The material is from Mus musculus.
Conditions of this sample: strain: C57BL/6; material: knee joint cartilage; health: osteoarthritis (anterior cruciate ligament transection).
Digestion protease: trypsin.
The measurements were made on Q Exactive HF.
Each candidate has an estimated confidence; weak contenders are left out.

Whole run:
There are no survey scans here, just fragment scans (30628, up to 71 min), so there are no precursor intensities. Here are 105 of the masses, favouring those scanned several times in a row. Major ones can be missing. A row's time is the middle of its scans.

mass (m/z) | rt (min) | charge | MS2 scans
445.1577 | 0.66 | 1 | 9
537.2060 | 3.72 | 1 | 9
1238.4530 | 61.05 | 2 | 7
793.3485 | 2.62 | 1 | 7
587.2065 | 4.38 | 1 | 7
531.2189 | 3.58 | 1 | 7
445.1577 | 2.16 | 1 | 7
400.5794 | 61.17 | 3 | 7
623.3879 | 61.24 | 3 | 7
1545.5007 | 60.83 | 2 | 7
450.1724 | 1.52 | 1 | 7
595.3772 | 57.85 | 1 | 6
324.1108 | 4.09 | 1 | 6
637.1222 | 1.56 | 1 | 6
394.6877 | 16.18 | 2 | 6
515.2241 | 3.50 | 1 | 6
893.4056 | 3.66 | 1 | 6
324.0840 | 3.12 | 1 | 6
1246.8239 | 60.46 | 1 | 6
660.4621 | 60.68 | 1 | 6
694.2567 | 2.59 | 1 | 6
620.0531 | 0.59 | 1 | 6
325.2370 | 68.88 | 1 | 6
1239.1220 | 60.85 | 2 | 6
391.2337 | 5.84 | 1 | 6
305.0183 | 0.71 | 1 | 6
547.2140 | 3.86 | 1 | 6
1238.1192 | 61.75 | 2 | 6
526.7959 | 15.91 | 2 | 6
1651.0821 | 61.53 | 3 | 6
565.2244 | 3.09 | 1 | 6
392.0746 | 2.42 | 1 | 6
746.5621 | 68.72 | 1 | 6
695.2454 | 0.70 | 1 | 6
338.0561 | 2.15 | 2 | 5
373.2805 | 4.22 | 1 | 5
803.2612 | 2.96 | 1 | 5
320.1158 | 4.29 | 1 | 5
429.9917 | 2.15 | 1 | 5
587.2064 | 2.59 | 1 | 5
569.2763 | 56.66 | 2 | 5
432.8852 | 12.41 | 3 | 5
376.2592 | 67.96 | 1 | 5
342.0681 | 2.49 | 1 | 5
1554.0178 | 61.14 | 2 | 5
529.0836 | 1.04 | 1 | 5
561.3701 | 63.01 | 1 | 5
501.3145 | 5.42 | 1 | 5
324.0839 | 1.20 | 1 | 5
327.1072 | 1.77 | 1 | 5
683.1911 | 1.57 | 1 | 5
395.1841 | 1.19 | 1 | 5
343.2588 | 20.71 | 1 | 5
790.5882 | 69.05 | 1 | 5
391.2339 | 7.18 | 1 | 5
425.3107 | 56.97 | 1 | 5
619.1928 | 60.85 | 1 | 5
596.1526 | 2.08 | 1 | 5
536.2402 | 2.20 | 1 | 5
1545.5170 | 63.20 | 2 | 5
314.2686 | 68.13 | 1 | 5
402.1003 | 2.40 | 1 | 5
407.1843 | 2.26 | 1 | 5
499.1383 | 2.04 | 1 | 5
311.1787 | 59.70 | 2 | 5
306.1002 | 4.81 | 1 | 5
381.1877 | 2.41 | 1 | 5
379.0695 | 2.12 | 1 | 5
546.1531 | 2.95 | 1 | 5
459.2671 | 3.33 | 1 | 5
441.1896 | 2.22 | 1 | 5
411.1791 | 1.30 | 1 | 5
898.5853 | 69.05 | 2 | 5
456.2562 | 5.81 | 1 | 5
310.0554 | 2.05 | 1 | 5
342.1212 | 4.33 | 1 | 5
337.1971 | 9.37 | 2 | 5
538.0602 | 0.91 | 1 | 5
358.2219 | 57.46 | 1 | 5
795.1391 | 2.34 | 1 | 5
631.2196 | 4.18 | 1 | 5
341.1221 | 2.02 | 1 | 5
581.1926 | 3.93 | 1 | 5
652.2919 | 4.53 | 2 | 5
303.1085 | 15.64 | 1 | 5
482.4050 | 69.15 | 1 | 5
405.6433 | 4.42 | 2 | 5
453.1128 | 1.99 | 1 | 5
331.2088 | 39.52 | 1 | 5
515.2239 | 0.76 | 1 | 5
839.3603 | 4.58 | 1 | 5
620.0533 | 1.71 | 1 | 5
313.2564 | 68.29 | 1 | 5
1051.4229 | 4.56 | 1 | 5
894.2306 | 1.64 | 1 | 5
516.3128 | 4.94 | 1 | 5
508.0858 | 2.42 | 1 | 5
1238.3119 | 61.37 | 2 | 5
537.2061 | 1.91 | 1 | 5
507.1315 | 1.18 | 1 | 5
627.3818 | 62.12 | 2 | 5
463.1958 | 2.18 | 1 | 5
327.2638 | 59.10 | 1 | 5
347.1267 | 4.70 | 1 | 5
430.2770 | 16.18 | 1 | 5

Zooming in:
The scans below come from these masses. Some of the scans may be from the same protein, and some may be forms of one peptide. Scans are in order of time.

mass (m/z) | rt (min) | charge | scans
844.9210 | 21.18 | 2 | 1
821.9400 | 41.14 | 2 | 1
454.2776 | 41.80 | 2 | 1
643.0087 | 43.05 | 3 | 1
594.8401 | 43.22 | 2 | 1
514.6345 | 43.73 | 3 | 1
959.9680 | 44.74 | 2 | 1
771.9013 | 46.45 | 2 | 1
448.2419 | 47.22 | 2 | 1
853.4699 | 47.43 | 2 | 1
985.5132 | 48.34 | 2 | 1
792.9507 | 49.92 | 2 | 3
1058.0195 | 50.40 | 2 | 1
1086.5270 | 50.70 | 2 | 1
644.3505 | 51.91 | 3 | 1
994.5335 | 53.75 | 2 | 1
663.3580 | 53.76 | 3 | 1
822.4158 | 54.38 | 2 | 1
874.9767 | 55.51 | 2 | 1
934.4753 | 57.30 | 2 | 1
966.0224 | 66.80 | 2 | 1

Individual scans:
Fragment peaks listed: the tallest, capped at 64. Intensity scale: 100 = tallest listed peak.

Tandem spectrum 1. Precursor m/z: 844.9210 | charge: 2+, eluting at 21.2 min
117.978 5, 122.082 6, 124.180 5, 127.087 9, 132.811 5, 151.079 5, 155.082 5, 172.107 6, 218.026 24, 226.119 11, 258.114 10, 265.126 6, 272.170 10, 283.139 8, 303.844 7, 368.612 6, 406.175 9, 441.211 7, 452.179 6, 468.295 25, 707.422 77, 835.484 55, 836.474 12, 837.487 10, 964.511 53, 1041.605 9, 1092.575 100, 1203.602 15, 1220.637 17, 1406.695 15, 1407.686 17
Matched peaks: 272.17 (y2), 468.30 (y4), 707.42 (y7), 835.48 (y9), 964.51 (y10), 1092.58 (y12), 1220.64 (y13), 1406.70 (y15), 155.08 (b2), 283.14 (b3), 1203.60 (y13-17), 265.13 (b3-18), 452.18 (b5-17), 127.09 (a2), 226.12 (internal PQ)
Matches:
1. GPQGEQGAEGAPAAPVPR [99%]
Protein: EMILIN-1 (Emilin1, Q99K41)

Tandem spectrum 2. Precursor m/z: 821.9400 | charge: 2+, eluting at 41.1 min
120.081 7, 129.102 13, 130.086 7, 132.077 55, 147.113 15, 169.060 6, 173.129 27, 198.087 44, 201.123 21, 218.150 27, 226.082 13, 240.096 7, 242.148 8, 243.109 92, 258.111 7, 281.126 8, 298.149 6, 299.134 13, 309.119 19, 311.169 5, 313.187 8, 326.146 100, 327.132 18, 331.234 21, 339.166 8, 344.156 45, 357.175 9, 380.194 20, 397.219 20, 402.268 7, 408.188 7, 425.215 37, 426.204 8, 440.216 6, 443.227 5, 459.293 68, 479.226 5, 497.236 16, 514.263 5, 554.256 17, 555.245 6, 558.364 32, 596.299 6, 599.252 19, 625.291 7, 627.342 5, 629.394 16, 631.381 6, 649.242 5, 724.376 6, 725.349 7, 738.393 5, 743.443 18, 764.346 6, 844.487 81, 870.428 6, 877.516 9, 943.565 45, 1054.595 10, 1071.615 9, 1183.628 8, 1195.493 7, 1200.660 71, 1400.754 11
Matched peaks: 147.11 (y1), 218.15 (y2), 331.23 (y3), 402.27 (y4), 459.29 (y5), 558.36 (y6), 629.39 (y7), 743.44 (y8), 844.49 (y9), 943.57 (y10), 1071.62 (y11), 1200.66 (y12), 243.11 (b2), 344.16 (b3), 443.23 (b4), 129.10 (y1-18), 130.09 (y1-17), 201.12 (y2-17), 1054.60 (y11-17), 1183.63 (y12-17), 226.08 (b2-17), 326.15 (b3-18), 327.13 (b3-17), 425.22 (b4-18), 426.20 (b4-17), 554.26 (b5-18), 555.25 (b5-17), 240.10 (internal EQ-18), 242.15 (internal GAL), 258.11 (internal EQ), 313.19 (internal GALA), 339.17 (internal VEQ-18), 357.18 (internal VEQ)
Matches:
1. (cam)-GQTVEQVTNAVGALAK [55%]
2. anything else [45%]
Protein: Myosin-2 (Myh2, G3UW82), if the peptide is right

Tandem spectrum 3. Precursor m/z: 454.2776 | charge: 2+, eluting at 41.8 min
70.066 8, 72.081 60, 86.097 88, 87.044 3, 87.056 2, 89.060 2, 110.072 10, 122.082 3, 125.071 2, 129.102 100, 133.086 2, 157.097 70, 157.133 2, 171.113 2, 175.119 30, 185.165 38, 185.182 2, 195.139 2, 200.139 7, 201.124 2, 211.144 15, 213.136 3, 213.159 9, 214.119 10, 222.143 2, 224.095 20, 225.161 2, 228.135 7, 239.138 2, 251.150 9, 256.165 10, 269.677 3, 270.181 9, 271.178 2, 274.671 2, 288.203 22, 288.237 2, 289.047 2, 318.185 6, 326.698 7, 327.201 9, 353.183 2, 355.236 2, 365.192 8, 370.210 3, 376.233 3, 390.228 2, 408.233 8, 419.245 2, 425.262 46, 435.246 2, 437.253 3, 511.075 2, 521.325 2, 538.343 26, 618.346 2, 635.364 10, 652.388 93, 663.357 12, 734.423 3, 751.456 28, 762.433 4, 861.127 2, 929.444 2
Matched peaks: 175.12 (y1), 288.20 (y2), 425.26 (y3), 538.34 (y4), 269.68 (y4^2), 652.39 (y5), 326.70 (y5^2), 751.46 (y6), 376.23 (y6^2), 157.10 (b1), 256.17 (b2), 370.21 (b3), 271.18 (y2-17), 408.23 (y3-17), 635.36 (y5-17), 318.19 (y5-17^2), 353.18 (b3-17), 129.10 (a1), 200.14 (internal NL-28), 214.12 (internal VN), 228.14 (internal NL), 251.15 (internal LH), 327.20 (internal VNL), 365.19 (internal NLH), 72.08 (imm. V), 86.10 (imm. L/I), 87.06 (imm. N), 110.07 (imm. H)
Matches:
1. (carb)-LVNLHLR [85%]
2. anything else [15%]
Protein: Ferritin light chain 1 (Ftl1, P29391)

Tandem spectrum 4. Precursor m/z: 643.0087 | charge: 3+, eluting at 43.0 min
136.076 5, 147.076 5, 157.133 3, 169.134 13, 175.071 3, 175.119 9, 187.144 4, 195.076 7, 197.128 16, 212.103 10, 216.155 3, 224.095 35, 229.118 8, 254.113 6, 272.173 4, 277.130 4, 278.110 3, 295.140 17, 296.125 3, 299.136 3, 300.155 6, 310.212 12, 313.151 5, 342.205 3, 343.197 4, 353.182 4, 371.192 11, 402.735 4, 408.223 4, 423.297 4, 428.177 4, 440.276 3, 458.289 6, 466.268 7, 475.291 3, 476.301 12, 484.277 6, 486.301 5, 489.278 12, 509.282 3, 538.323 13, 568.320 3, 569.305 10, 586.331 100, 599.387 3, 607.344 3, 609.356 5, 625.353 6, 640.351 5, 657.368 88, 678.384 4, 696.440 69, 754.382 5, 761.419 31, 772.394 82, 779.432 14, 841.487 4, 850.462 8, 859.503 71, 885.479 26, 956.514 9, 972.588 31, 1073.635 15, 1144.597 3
Matched peaks: 175.12 (y1), 489.28 (y4), 586.33 (y5), 657.37 (y6), 772.39 (y7), 885.48 (y8), 956.51 (y9), 1144.60 (y11), 175.07 (b2), 371.19 (b4), 484.28 (b5), 568.32 (y5-18), 569.31 (y5-17), 754.38 (y7-18), 254.11 (b3-18), 353.18 (b4-18), 466.27 (b5-18), 147.08 (a2), 343.20 (a4), 169.13 (internal PV-28), 197.13 (internal PV), 229.12 (internal ID), 299.14 (internal PSN), 300.16 (internal IDA), 310.21 (internal PVI), 342.21 (internal IID), 423.30 (internal PVII), 538.32 (internal PVIID), 609.36 (internal PVIIDA)
Matches:
1. SSPVIIDASTAIDAPSNLR [99%]
Protein: Fibronectin (Fn1, P11276)
Apparently also in the isolation window: NPTIYPLTLPR (2+, m/z 642.87): 212.10 (b2), 272.17 (y2), 313.15 (b3), 486.30 (y4), 599.39 (y5), 696.44 (y6), 859.50 (y7), 972.59 (y8), 1073.64 (y9)

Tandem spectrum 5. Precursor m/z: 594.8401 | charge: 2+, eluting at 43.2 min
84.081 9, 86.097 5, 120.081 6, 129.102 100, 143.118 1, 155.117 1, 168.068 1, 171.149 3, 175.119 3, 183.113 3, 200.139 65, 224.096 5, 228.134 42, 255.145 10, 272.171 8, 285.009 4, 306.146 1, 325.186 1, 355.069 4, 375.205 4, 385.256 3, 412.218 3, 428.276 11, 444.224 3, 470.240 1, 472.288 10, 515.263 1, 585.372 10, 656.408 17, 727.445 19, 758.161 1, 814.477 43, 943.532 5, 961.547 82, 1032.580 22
Matched peaks: 175.12 (y1), 272.17 (y2), 385.26 (y3), 472.29 (y4), 585.37 (y5), 656.41 (y6), 727.45 (y7), 814.48 (y8), 961.55 (y9), 1032.58 (y10), 228.13 (b2), 375.21 (b3), 255.15 (y2-17), 943.53 (y9-18), 444.22 (b4-18), 515.26 (b5-18), 129.10 (a1), 200.14 (a2), 306.15 (internal AFS), 86.10 (imm. L/I), 120.08 (imm. F)
Matches:
1. (cam)-VAFSAALSLPR [80%]
2. anything else [20%]
Protein: EMILIN-1 (Emilin1, Q99K41), if the peptide is right

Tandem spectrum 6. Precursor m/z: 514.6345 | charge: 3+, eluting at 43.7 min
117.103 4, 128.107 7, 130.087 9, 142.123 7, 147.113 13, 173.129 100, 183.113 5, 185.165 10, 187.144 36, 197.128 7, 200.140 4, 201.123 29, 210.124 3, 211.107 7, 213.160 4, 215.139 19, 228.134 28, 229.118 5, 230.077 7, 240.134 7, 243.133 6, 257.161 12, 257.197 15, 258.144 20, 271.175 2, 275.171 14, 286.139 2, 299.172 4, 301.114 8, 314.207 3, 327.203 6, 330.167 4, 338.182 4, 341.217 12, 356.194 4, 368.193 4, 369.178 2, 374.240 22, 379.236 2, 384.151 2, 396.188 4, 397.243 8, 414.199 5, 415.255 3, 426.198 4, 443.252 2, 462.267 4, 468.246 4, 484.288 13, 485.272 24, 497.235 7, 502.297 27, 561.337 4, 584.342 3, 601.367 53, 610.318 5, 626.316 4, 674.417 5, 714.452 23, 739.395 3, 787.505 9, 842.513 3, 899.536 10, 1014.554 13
Matched peaks: 147.11 (y1), 275.17 (y2), 374.24 (y3), 502.30 (y4), 601.37 (y5), 714.45 (y6), 842.51 (y8), 899.54 (y9), 1014.55 (y10), 201.12 (b2), 314.21 (b3), 415.26 (b4), 130.09 (y1-17), 257.16 (y2-18), 258.14 (y2-17), 484.29 (y4-18), 485.27 (y4-17), 584.34 (y5-17), 183.11 (b2-18), 397.24 (b4-18), 739.40 (b8-18), 173.13 (a2), 185.17 (internal LV-28), 187.14 (internal IT-28), 197.13 (internal IT-18), 200.14 (internal VQ-28), 213.16 (internal LV), 215.14 (internal IT), 228.13 (internal VQ), 229.12 (internal LD), 230.08 (internal DGG), 286.14 (internal LDG), 299.17 (internal GGAL), 301.11 (internal DGGA), 327.20 (internal VQV), 330.17 (internal TLD), 341.22 (internal LVQ), 356.19 (internal QVQ), 443.25 (internal ITLD)
Matches:
1. SIITLDGGALVQVQK [99%]
Protein: Fatty acid-binding protein, adipocyte (Fabp4, P04117)

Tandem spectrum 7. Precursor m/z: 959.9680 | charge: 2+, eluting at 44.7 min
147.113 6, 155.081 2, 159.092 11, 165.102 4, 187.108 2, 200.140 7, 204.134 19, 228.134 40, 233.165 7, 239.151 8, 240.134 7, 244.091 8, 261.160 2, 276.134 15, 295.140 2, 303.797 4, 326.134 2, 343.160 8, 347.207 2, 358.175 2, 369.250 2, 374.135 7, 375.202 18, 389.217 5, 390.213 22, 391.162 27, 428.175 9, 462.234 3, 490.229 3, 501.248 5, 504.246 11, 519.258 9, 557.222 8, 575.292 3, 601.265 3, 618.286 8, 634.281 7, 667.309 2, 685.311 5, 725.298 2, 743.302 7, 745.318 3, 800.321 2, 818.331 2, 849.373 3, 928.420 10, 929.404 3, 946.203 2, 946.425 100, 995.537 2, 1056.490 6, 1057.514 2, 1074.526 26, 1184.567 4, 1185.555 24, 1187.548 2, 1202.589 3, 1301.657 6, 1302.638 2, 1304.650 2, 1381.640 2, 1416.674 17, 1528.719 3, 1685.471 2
Matched peaks: 147.11 (y1), 204.13 (y2), 390.21 (y3), 519.26 (y4), 634.28 (y5), 849.37 (y7), 946.43 (y8), 1074.53 (y9), 1202.59 (y10), 1301.66 (y11), 1416.67 (y12), 228.13 (b2), 375.20 (b3), 618.29 (b5), 187.11 (y2-17), 501.25 (y4-18), 745.32 (y6-17), 928.42 (y8-18), 929.40 (y8-17), 1184.57 (y10-18), 1185.56 (y10-17), 601.27 (b5-17), 200.14 (a2), 347.21 (a3), 233.17 (internal LF-28), 244.09 (internal QD), 261.16 (internal LF), 276.13 (internal FQ), 343.16 (internal QDV), 389.22 (internal LFQ), 391.16 (internal FQD), 428.18 (internal PSQD), 490.23 (internal FQDV), 504.25 (internal LFQD), 557.22 (internal PSQDE), 743.30 (internal PSQDEW), 159.09 (imm. W)
Matches:
1. (carb)-ALFQDVQKPSQDEWGK [90%]
Protein: Ferritin light chain 1 (Ftl1, P29391)

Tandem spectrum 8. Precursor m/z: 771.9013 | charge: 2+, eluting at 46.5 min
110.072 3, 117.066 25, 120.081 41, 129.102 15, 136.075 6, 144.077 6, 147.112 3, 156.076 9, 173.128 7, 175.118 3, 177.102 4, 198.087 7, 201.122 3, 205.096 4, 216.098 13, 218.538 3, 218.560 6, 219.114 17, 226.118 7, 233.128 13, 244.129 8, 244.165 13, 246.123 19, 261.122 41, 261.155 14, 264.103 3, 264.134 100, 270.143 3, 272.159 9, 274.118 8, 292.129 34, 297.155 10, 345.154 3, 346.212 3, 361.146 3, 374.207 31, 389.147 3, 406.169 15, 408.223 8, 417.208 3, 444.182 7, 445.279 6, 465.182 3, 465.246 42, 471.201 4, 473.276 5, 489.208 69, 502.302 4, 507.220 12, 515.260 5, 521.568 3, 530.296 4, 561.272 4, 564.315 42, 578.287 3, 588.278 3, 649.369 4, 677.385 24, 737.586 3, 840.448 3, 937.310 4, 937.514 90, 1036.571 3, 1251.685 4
Matched peaks: 147.11 (y1), 261.16 (y2), 408.22 (y3), 465.25 (y4), 564.32 (y5), 677.39 (y6), 840.45 (y7), 937.51 (y8), 1036.57 (y9), 1251.69 (y11), 292.13 (b2), 406.17 (b3), 507.22 (b4), 129.10 (y1-18), 244.13 (y2-17), 274.12 (b2-18), 389.15 (b3-17), 489.21 (b4-18), 588.28 (b5-18), 117.07 (a1), 264.13 (a2), 173.13 (internal TV-28), 177.10 (internal GF-28), 198.09 (internal NT-18), 201.12 (internal TV), 205.10 (internal GF), 216.10 (internal NT), 233.13 (internal PY-28), 261.12 (internal PY), 374.21 (internal PYI), 473.28 (internal VPYI), 530.30 (internal PYIVG), 120.08 (imm. F), 136.08 (imm. Y)
Matches:
1. (cam)-SFNTVPYIVGFNK [75%]
2. anything else [25%]
Protein: Carboxylesterase 1C (Ces1c, P23953), if the peptide is right

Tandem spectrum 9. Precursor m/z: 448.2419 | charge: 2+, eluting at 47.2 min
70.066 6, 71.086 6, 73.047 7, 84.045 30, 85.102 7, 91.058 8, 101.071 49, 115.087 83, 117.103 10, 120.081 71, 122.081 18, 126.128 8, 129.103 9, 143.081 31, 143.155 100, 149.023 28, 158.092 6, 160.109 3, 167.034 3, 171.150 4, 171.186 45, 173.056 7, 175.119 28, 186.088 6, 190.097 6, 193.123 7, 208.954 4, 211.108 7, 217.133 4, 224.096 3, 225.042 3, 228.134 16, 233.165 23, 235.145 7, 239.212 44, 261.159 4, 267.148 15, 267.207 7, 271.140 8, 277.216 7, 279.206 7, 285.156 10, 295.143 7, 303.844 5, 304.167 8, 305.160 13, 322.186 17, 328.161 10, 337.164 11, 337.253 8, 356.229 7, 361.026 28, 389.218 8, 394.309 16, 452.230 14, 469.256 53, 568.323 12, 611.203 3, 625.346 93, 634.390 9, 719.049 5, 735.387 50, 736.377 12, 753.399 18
Matched peaks: 175.12 (y1), 322.19 (y2), 469.26 (y3), 568.32 (y4), 625.35 (y5), 753.40 (y6), 143.08 (b1), 271.14 (b2), 328.16 (b3), 158.09 (y1-17), 305.16 (y2-17), 452.23 (y3-17), 736.38 (y6-17), 115.09 (a1), 186.09 (internal QG), 267.15 (internal FF-28), 285.16 (internal QGV), 295.14 (internal FF), 304.17 (internal GVF), 84.05 (imm. Q-17), 101.07 (imm. Q), 120.08 (imm. F)
Matches:
1. (carb)-VQGVFFR [90%]
Protein: Acylphosphatase-1 (Acyp1, P56376)

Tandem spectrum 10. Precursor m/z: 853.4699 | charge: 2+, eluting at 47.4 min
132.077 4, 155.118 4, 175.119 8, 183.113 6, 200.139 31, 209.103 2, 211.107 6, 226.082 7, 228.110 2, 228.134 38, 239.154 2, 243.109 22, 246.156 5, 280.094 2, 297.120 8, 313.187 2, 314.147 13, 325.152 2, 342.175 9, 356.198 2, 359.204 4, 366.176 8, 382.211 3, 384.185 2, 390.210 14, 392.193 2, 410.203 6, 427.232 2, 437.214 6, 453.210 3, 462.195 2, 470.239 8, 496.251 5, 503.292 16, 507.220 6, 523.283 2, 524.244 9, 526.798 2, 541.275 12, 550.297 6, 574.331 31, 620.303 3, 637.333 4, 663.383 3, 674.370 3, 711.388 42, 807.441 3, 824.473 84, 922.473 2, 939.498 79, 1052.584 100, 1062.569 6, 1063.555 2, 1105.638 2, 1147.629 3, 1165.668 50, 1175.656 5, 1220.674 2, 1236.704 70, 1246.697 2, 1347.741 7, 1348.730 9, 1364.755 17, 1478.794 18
Matched peaks: 175.12 (y1), 246.16 (y2), 390.21 (y4), 503.29 (y5), 574.33 (y6), 711.39 (y7), 824.47 (y8), 939.50 (y9), 1052.58 (y10), 526.80 (y10^2), 1165.67 (y11), 1236.70 (y12), 1364.76 (y13), 1478.79 (y14), 228.13 (b2), 342.18 (b3), 470.24 (b4), 541.28 (b5), 807.44 (y8-17), 922.47 (y9-17), 1347.74 (y13-17), 674.37 (y13-17^2), 211.11 (b2-17), 325.15 (b3-17), 453.21 (b4-17), 524.24 (b5-17), 637.33 (b6-17), 200.14 (a2), 209.10 (internal HA), 243.11 (internal NQ), 313.19 (internal QAL), 314.15 (internal NQA), 366.18 (internal DLH), 427.23 (internal LNQA), 437.21 (internal DLHA)
Matches:
1. NLNQALLDLHALGSAR [99%]
Protein: Ferritin light chain 1 (Ftl1, P29391)

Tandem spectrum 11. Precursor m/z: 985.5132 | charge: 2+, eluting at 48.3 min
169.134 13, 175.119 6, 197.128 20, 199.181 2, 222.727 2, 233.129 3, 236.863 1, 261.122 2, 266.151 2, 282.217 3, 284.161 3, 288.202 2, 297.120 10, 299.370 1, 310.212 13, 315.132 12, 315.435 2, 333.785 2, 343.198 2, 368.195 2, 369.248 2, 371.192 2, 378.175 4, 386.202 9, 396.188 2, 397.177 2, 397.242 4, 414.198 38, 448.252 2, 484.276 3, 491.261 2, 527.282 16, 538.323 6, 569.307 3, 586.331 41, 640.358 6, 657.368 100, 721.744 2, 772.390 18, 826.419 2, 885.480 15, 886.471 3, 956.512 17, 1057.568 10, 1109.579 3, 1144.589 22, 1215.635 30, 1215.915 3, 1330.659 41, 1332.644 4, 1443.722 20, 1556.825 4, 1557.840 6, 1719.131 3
Compared with scan 4, the neutral mass is about 43.01 Da heavier. Recurring here: scan 4's y1, y5, y6, y7, y8, y9 and y11. Moved by the same mass: that scan's b4 to 414.20, b5 to 527.28.
Matched peaks: 175.12 (y1), 288.20 (y2), 586.33 (y5), 657.37 (y6), 772.39 (y7), 885.48 (y8), 956.51 (y9), 1057.57 (y10), 1144.59 (y11), 1215.64 (y12), 1330.66 (y13), 1443.72 (y14), 1556.83 (y15), 315.13 (b3), 414.20 (b4), 527.28 (b5), 640.36 (b6), 826.42 (b8), 569.31 (y5-17), 297.12 (b3-18), 396.19 (b4-18), 386.20 (a4), 169.13 (internal PV-28), 197.13 (internal PV), 266.15 (internal SPV-18), 284.16 (internal SPV), 310.21 (internal PVI), 371.19 (internal AIDA), 397.24 (internal SPVI), 538.32 (internal PVIID), 1557.84 (y15 iso1)
Matches:
1. (carb)-SSPVIIDASTAIDAPSNLR [85%]
2. anything else [15%]
Protein: Fibronectin (Fn1, P11276)

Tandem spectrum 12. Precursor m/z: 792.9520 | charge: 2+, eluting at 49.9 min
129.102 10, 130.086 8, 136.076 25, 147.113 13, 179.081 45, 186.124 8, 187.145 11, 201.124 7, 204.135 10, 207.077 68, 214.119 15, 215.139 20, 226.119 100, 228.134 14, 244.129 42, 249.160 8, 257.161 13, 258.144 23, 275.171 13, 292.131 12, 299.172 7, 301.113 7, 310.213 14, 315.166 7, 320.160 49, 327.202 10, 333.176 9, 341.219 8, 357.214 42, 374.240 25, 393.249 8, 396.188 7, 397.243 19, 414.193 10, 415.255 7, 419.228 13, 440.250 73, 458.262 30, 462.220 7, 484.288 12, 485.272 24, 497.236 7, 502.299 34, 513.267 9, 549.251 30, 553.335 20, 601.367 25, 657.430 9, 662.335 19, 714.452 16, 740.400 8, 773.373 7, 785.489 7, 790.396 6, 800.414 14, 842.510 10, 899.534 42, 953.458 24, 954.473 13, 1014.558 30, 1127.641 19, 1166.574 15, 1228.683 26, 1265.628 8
Relative to scan 6, this peptide measures about 43.01 Da heavier. The peaks in common include scan 6's y2, y3, y4, y5, y6, y8, y9 and y10. Moved by the same mass: scan 6's b2 to 244.13, b3 to 357.21, b4 to 458.26.
Matched peaks: 147.11 (y1), 275.17 (y2), 374.24 (y3), 502.30 (y4), 601.37 (y5), 714.45 (y6), 785.49 (y7), 393.25 (y7^2), 842.51 (y8), 899.53 (y9), 1014.56 (y10), 1127.64 (y11), 1228.68 (y12), 244.13 (b2), 357.21 (b3), 458.26 (b4), 800.41 (b8), 129.10 (y1-18), 130.09 (y1-17), 257.16 (y2-18), 258.14 (y2-17), 484.29 (y4-18), 485.27 (y4-17), 226.12 (b2-18), 440.25 (b4-18), 553.34 (b5-18), 187.15 (internal IT-28), 215.14 (internal IT), 228.13 (internal VQ), 299.17 (internal GGAL), 301.11 (internal DGGA), 327.20 (internal VQV), 341.22 (internal LVQ)
Matches:
1. (carb)-SIITLDGGALVQVQK [90%]
Protein: Fatty acid-binding protein, adipocyte (Fabp4, P04117)

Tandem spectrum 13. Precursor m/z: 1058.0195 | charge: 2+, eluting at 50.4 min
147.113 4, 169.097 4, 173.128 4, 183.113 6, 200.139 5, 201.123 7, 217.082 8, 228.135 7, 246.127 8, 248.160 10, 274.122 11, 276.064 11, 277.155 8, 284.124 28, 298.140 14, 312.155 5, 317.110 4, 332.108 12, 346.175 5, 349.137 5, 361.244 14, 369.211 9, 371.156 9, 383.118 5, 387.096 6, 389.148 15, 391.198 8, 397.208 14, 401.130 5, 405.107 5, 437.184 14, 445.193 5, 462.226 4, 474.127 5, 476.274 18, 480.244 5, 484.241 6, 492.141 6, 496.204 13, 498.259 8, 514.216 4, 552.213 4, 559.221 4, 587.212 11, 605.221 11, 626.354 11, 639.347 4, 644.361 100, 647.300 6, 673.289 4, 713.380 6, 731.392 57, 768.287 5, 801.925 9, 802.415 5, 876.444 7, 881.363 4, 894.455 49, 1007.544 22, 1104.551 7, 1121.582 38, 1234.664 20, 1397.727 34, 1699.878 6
Matched peaks: 147.11 (y1), 248.16 (y2), 361.24 (y3), 476.27 (y4), 644.36 (y6), 731.39 (y7), 894.46 (y8), 1007.54 (y9), 1121.58 (y10), 1234.66 (y11), 1397.73 (y12), 201.12 (b2), 445.19 (b4), 605.22 (b5), 881.36 (b7), 626.35 (y6-18), 713.38 (y7-18), 876.44 (y8-18), 1104.55 (y10-17), 183.11 (b2-18), 312.16 (b3-18), 587.21 (b5-18), 173.13 (a2), 169.10 (internal PA), 200.14 (internal LN-28), 217.08 (internal SE), 228.14 (internal LN), 246.13 (internal C(cam)L-28), 274.12 (internal C(cam)L), 276.06 (internal DC(cam)), 277.16 (internal LY), 284.12 (internal PAD), 332.11 (internal SED), 371.16 (internal SPAD), 387.10 (internal EDC(cam)-18), 389.15 (internal DC(cam)L), 391.20 (internal YLN), 397.21 (internal PADL), 405.11 (internal EDC(cam)), 437.18 (internal C(cam)LY), 492.14 (internal SEDC(cam)), 498.26 (internal PADLT), 552.21 (internal DC(cam)LY)
Matches:
1. ISEDC(cam)LYLNIYSPADLTK [99%]
Protein: Carboxylesterase 1C (Ces1c, P23953)

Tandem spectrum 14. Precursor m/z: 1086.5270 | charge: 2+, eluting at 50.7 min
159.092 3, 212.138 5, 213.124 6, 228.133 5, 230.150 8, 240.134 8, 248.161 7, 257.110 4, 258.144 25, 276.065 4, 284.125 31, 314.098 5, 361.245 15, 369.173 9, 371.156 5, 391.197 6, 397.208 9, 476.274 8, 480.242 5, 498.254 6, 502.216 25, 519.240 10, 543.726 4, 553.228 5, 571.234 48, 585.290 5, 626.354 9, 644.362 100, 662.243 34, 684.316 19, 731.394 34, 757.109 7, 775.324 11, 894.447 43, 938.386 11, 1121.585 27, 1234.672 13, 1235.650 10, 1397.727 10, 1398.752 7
Compared with scan 13, this peptide measures about 57.01 Da heavier. Recurring here: that scan's y3, y4, y6, y7, y8, y10, y11 and y12. Moved by the same mass: scan 13's b2 to 258.14, b4 to 502.22, b5 to 662.24, b7 to 938.39.
Matched peaks: 248.16 (y2), 361.25 (y3), 476.27 (y4), 644.36 (y6), 731.39 (y7), 894.45 (y8), 1121.59 (y10), 1234.67 (y11), 1397.73 (y12), 258.14 (b2), 502.22 (b4), 662.24 (b5), 775.32 (b6), 938.39 (b7), 626.35 (y6-18), 240.13 (b2-18), 369.17 (b3-18), 230.15 (a2), 228.13 (internal LN), 276.07 (internal DC(cam)), 284.13 (internal PAD), 371.16 (internal SPAD), 391.20 (internal YLN), 397.21 (internal PADL), 498.25 (internal PADLT)
Matches:
1. (cam)-ISEDC(cam)LYLNIYSPADLTK [75%]
2. anything else [25%]
Protein: Carboxylesterase 1C (Ces1c, P23953), if the peptide is right

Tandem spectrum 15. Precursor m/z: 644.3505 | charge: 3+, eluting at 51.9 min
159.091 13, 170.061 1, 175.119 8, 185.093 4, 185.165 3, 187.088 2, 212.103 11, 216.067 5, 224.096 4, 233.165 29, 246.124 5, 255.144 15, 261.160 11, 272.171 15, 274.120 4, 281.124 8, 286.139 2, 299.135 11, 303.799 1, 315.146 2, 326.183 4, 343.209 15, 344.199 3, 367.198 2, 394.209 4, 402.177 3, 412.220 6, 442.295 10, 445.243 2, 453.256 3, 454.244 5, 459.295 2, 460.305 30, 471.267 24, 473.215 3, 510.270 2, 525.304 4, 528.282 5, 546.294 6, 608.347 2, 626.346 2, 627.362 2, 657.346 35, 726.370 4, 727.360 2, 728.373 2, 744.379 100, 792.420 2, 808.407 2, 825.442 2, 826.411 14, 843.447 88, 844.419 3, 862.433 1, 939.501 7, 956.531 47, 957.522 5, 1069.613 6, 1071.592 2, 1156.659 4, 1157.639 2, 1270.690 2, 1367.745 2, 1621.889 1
Matched peaks: 175.12 (y1), 272.17 (y2), 343.21 (y3), 471.27 (y4), 657.35 (y5), 744.38 (y6), 843.45 (y7), 956.53 (y8), 1069.61 (y9), 1270.69 (y11), 1367.75 (y12), 261.16 (b2), 862.43 (b8), 255.14 (y2-17), 326.18 (y3-17), 453.26 (y4-18), 454.24 (y4-17), 726.37 (y6-18), 825.44 (y7-18), 939.50 (y8-17), 344.20 (b3-18), 445.24 (b4-18), 546.29 (b5-18), 844.42 (b8-18), 233.17 (a2), 212.10 (internal PN), 246.12 (internal SW-28), 274.12 (internal SW), 281.12 (internal PNS-18), 299.14 (internal PNS), 315.15 (internal WQ), 402.18 (internal SWQ), 412.22 (internal PNSL), 473.22 (internal SWQA), 525.30 (internal PNSLL), 159.09 (imm. W)
Matches:
1. FLTTTPNSLLVSWQAPR [99%]
Protein: Fibronectin (Fn1, P11276)

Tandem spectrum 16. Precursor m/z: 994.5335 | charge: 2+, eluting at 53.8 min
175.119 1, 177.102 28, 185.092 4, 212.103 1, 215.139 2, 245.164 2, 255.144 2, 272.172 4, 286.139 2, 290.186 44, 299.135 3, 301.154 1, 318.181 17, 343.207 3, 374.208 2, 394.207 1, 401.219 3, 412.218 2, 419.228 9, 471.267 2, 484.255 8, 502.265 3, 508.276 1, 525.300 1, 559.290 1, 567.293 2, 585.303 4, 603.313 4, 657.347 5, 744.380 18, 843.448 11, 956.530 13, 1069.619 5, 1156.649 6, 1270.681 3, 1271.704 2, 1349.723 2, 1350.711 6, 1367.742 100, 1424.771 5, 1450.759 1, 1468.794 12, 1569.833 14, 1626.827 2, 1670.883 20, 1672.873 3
Compared with scan 15, the neutral mass is about 57.02 Da heavier. Shared peaks include scan 15's y4, y5, y6, y7, y8, y9, y11 and y12. Moved by the same mass: that scan's b2 to 318.18.
Matched peaks: 175.12 (y1), 272.17 (y2), 343.21 (y3), 471.27 (y4), 657.35 (y5), 744.38 (y6), 843.45 (y7), 956.53 (y8), 1069.62 (y9), 1156.65 (y10), 1270.68 (y11), 1367.74 (y12), 1468.79 (y13), 1569.83 (y14), 1670.88 (y15), 318.18 (b2), 419.23 (b3), 255.14 (y2-17), 1349.72 (y12-18), 1350.71 (y12-17), 401.22 (b3-18), 502.27 (b4-18), 603.31 (b5-18), 177.10 (a1), 290.19 (a2), 212.10 (internal PN), 215.14 (internal LT), 299.14 (internal PNS), 412.22 (internal PNSL), 525.30 (internal PNSLL)
Matches:
1. (cam)-FLTTTPNSLLVSWQAPR [65%]
2. anything else [35%]
Protein: Fibronectin (Fn1, P11276), if the peptide is right

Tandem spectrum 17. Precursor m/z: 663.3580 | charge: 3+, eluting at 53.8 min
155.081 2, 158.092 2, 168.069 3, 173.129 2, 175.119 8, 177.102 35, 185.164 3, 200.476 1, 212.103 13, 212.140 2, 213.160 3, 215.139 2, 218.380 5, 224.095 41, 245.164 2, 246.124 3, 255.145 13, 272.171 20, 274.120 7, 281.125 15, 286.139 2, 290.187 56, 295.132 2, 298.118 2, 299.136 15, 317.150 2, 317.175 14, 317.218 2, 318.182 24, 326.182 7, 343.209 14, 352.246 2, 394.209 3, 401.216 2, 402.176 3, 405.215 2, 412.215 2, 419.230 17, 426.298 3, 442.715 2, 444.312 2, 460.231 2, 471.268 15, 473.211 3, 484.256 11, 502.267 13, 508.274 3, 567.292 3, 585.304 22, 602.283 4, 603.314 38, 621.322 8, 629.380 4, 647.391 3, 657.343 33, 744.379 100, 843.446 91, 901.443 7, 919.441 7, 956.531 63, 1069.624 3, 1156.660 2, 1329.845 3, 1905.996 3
Against scan 15, the neutral mass is about 57.02 Da heavier. Shared peaks include that scan's y2, y3, y4, y5, y6, y7, y8 and y9. Shifted by that mass: scan 15's b2 to 318.18, b8 to 919.44.
Matched peaks: 175.12 (y1), 272.17 (y2), 343.21 (y3), 471.27 (y4), 657.34 (y5), 744.38 (y6), 843.45 (y7), 956.53 (y8), 1069.62 (y9), 1156.66 (y10), 318.18 (b2), 419.23 (b3), 621.32 (b5), 919.44 (b8), 158.09 (y1-17), 255.15 (y2-17), 326.18 (y3-17), 401.22 (b3-18), 502.27 (b4-18), 603.31 (b5-18), 901.44 (b8-18), 177.10 (a1), 290.19 (a2), 185.16 (internal LV-28), 212.10 (internal PN), 213.16 (internal LV), 215.14 (internal LT), 246.12 (internal SW-28), 274.12 (internal SW), 281.13 (internal PNS-18), 299.14 (internal PNS), 402.18 (internal SWQ), 473.21 (internal SWQA)
Matches:
1. (cam)-FLTTTPNSLLVSWQAPR [70%]
2. anything else [30%]
Protein: Fibronectin (Fn1, P11276), if the peptide is right

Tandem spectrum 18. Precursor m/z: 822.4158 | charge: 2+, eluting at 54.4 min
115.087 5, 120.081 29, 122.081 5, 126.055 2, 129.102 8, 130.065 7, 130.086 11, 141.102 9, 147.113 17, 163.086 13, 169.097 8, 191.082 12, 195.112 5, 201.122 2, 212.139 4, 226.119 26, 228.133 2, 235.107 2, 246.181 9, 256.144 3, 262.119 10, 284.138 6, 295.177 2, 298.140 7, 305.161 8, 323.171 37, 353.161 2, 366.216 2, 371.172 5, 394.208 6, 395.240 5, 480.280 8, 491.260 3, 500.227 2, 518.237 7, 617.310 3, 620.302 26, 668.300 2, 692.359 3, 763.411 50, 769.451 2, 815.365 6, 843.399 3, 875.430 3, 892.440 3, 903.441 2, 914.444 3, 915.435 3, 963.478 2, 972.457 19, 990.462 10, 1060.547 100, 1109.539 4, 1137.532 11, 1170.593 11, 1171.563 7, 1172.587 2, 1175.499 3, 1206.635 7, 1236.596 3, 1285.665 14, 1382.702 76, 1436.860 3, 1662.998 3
Matched peaks: 147.11 (y1), 246.18 (y2), 480.28 (y4), 763.41 (y6), 963.48 (y8), 1060.55 (y9), 1285.67 (y11), 1382.70 (y12), 191.08 (b1), 262.12 (b2), 129.10 (y1-18), 130.09 (y1-17), 875.43 (y7-17), 1170.59 (y10-18), 1171.56 (y10-17), 163.09 (a1), 141.10 (internal AP-28), 169.10 (internal AP), 195.11 (internal PP), 226.12 (internal PQ), 235.11 (internal SF), 256.14 (internal PW-28), 284.14 (internal PW), 298.14 (internal PAE), 323.17 (internal PPQ), 353.16 (internal PWS-18), 371.17 (internal PWS), 394.21 (internal APPQ), 491.26 (internal PPQPA), 518.24 (internal PWSF), 617.31 (internal PWSFV), 620.30 (internal PPQPAE), 668.30 (internal PAEPWS), 120.08 (imm. F)
Matches:
1. (carb)-FAPPQPAEPWSFVK [90%]
Protein: Carboxylesterase 1C (Ces1c, P23953) (or a close relative)

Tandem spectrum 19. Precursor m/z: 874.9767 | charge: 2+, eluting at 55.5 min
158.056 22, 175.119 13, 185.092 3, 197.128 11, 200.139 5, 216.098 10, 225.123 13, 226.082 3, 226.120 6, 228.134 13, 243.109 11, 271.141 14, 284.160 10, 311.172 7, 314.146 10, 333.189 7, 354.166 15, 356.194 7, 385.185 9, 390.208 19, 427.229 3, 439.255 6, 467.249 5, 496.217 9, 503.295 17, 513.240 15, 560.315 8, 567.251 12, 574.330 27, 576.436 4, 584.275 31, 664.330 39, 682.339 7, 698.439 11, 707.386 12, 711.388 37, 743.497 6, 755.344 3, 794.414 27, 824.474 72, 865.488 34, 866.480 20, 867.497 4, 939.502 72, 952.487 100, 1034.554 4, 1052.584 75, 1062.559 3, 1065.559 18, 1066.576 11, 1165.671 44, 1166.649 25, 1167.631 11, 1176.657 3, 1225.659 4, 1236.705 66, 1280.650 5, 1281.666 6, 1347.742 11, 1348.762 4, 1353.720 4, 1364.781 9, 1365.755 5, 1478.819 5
Relative to scan 10, the neutral mass is about 43.01 Da heavier. Recurring here: scan 10's y6, y7, y8, y9, y10, y11, y12 and y14. Shifted by that mass: that scan's b2 to 271.14, b3 to 385.19, b4 to 513.24, b5 to 584.28.
Matched peaks: 175.12 (y1), 333.19 (y3), 390.21 (y4), 503.30 (y5), 574.33 (y6), 711.39 (y7), 824.47 (y8), 939.50 (y9), 1052.58 (y10), 1165.67 (y11), 1236.71 (y12), 1478.82 (y14), 158.06 (b1), 271.14 (b2), 385.19 (b3), 513.24 (b4), 584.28 (b5), 1347.74 (y13-17), 496.22 (b4-17), 567.25 (b5-17), 200.14 (internal LN-28), 216.10 (internal GSA), 228.13 (internal LN), 243.11 (internal NQ), 314.15 (internal NQA), 356.19 (internal LNQ), 427.23 (internal LNQA)
Matches:
1. (carb)-NLNQALLDLHALGSAR [90%]
Protein: Ferritin light chain 1 (Ftl1, P29391)

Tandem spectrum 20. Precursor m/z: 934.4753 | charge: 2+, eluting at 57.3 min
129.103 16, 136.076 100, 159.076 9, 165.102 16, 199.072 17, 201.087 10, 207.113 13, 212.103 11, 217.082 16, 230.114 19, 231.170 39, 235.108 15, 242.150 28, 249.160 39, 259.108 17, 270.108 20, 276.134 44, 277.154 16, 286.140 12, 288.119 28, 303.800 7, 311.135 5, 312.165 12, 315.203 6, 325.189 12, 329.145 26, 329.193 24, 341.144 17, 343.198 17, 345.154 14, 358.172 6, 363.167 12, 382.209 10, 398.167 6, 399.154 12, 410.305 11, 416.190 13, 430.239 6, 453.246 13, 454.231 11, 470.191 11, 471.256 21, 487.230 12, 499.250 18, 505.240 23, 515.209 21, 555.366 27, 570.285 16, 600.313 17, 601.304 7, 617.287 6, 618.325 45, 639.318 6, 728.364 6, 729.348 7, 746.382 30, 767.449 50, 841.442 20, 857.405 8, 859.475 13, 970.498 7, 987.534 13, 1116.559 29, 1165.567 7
Matched peaks: 231.17 (y2), 276.13 (b2), 363.17 (b3), 505.24 (b5), 618.33 (b6), 746.38 (b8), 859.48 (b9), 987.53 (b10), 1116.56 (b11), 259.11 (b2-17), 345.15 (b3-18), 416.19 (b4-18), 487.23 (b5-18), 600.31 (b6-18), 601.30 (b6-17), 728.36 (b8-18), 729.35 (b8-17), 970.50 (b10-17), 159.08 (internal SA), 199.07 (internal SE-18), 201.09 (internal EA), 207.11 (internal AY-28), 212.10 (internal SAA-18), 217.08 (internal SE), 230.11 (internal SAA), 235.11 (internal AY), 242.15 (internal LQ), 249.16 (internal YL-28), 270.11 (internal EAS-18), 277.15 (internal YL), 288.12 (internal EAS), 311.14 (internal QEA-18), 329.15 (internal QEA), 343.20 (internal SAAI), 358.17 (internal QSAA), 136.08 (imm. Y)
Matches:
1. FQSAAIGALQEASEAYLV [99%]
Protein: Histone H3.3 (H3-3a, P84244) (or a close relative)

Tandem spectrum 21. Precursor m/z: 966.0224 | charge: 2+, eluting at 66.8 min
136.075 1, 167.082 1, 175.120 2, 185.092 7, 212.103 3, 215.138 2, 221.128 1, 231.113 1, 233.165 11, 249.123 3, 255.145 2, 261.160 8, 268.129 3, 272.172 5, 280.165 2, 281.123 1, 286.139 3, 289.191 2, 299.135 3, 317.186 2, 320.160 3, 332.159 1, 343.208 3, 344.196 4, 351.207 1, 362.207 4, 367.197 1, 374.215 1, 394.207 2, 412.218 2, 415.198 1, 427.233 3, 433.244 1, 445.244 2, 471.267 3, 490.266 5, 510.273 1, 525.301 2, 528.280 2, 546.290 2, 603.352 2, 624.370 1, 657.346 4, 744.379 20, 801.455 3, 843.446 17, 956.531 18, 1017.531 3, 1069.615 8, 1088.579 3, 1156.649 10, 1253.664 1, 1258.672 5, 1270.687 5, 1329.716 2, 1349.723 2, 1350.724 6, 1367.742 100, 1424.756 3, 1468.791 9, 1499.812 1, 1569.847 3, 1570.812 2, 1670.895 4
Same neutral mass as scan 15, at another charge, but 15 min later. Shared peaks include that scan's y4, y5, y6, y7, y8, y9, y11 and y12.
Matched peaks: 175.12 (y1), 272.17 (y2), 343.21 (y3), 471.27 (y4), 657.35 (y5), 744.38 (y6), 843.45 (y7), 956.53 (y8), 1069.62 (y9), 1156.65 (y10), 1270.69 (y11), 1367.74 (y12), 1468.79 (y13), 1569.85 (y14), 1670.90 (y15), 261.16 (b2), 362.21 (b3), 255.15 (y2-17), 1253.66 (y11-17), 1349.72 (y12-18), 1350.72 (y12-17), 344.20 (b3-18), 445.24 (b4-18), 546.29 (b5-18), 1570.81 (b14-18), 233.17 (a2), 212.10 (internal PN), 215.14 (internal LT), 281.12 (internal PNS-18), 299.14 (internal PNS), 412.22 (internal PNSL), 525.30 (internal PNSLL), 624.37 (internal PNSLLV)
Matches:
1. FLTTTPNSLLVSWQAPR [99%]
Protein: Fibronectin (Fn1, P11276)

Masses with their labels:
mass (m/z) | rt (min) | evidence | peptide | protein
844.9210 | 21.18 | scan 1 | GPQGEQGAEGAPAAPVPR | Emilin1
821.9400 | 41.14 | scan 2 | (cam)-GQTVEQVTNAVGALAK (uncertain) | Myh2, if the peptide is right
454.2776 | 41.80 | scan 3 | (carb)-LVNLHLR | Ftl1
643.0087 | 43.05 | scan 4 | SSPVIIDASTAIDAPSNLR | Fn1
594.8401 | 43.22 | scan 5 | (cam)-VAFSAALSLPR (uncertain) | Emilin1, if the peptide is right
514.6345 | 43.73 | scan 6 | SIITLDGGALVQVQK | Fabp4
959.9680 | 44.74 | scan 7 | (carb)-ALFQDVQKPSQDEWGK | Ftl1
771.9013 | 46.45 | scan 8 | (cam)-SFNTVPYIVGFNK (uncertain) | Ces1c, if the peptide is right
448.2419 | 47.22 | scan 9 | (carb)-VQGVFFR | Acyp1
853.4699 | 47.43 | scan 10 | NLNQALLDLHALGSAR | Ftl1
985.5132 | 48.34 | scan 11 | (carb)-SSPVIIDASTAIDAPSNLR | Fn1
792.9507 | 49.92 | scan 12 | (carb)-SIITLDGGALVQVQK | Fabp4
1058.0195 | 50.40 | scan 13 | ISEDC(cam)LYLNIYSPADLTK | Ces1c
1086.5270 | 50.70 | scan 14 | (cam)-ISEDC(cam)LYLNIYSPADLTK (uncertain) | Ces1c, if the peptide is right
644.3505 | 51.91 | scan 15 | FLTTTPNSLLVSWQAPR | Fn1
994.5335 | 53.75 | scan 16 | (cam)-FLTTTPNSLLVSWQAPR (uncertain) | Fn1, if the peptide is right
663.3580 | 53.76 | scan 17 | (cam)-FLTTTPNSLLVSWQAPR (uncertain) | Fn1, if the peptide is right
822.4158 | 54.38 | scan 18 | (carb)-FAPPQPAEPWSFVK | Ces1c (or a close relative)
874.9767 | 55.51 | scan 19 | (carb)-NLNQALLDLHALGSAR | Ftl1
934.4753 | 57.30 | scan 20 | FQSAAIGALQEASEAYLV | H3-3a (or a close relative)
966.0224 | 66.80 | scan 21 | FLTTTPNSLLVSWQAPR | Fn1

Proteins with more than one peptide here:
- Scans 3, 7, 10 and 19: 3 peptides of Ferritin light chain 1 (Ftl1, P29391). These scans cover residues 20-26, 77-92 and 106-121 of its 183 residues.
- Scans 4, 11, 15 and 21: 2 peptides of Fibronectin (Fn1, P11276). These scans cover residues 1982-2017 of its 2477 residues. Scans 16 and 17 may belong here too.
- Scans 13 and 18: 2 peptides of Carboxylesterase 1C (Ces1c, P23953). These scans cover residues 65-78 and 112-129 of its 554 residues. 1 of the peptides could also come from a close relative. Scans 8 and 14 may belong here too.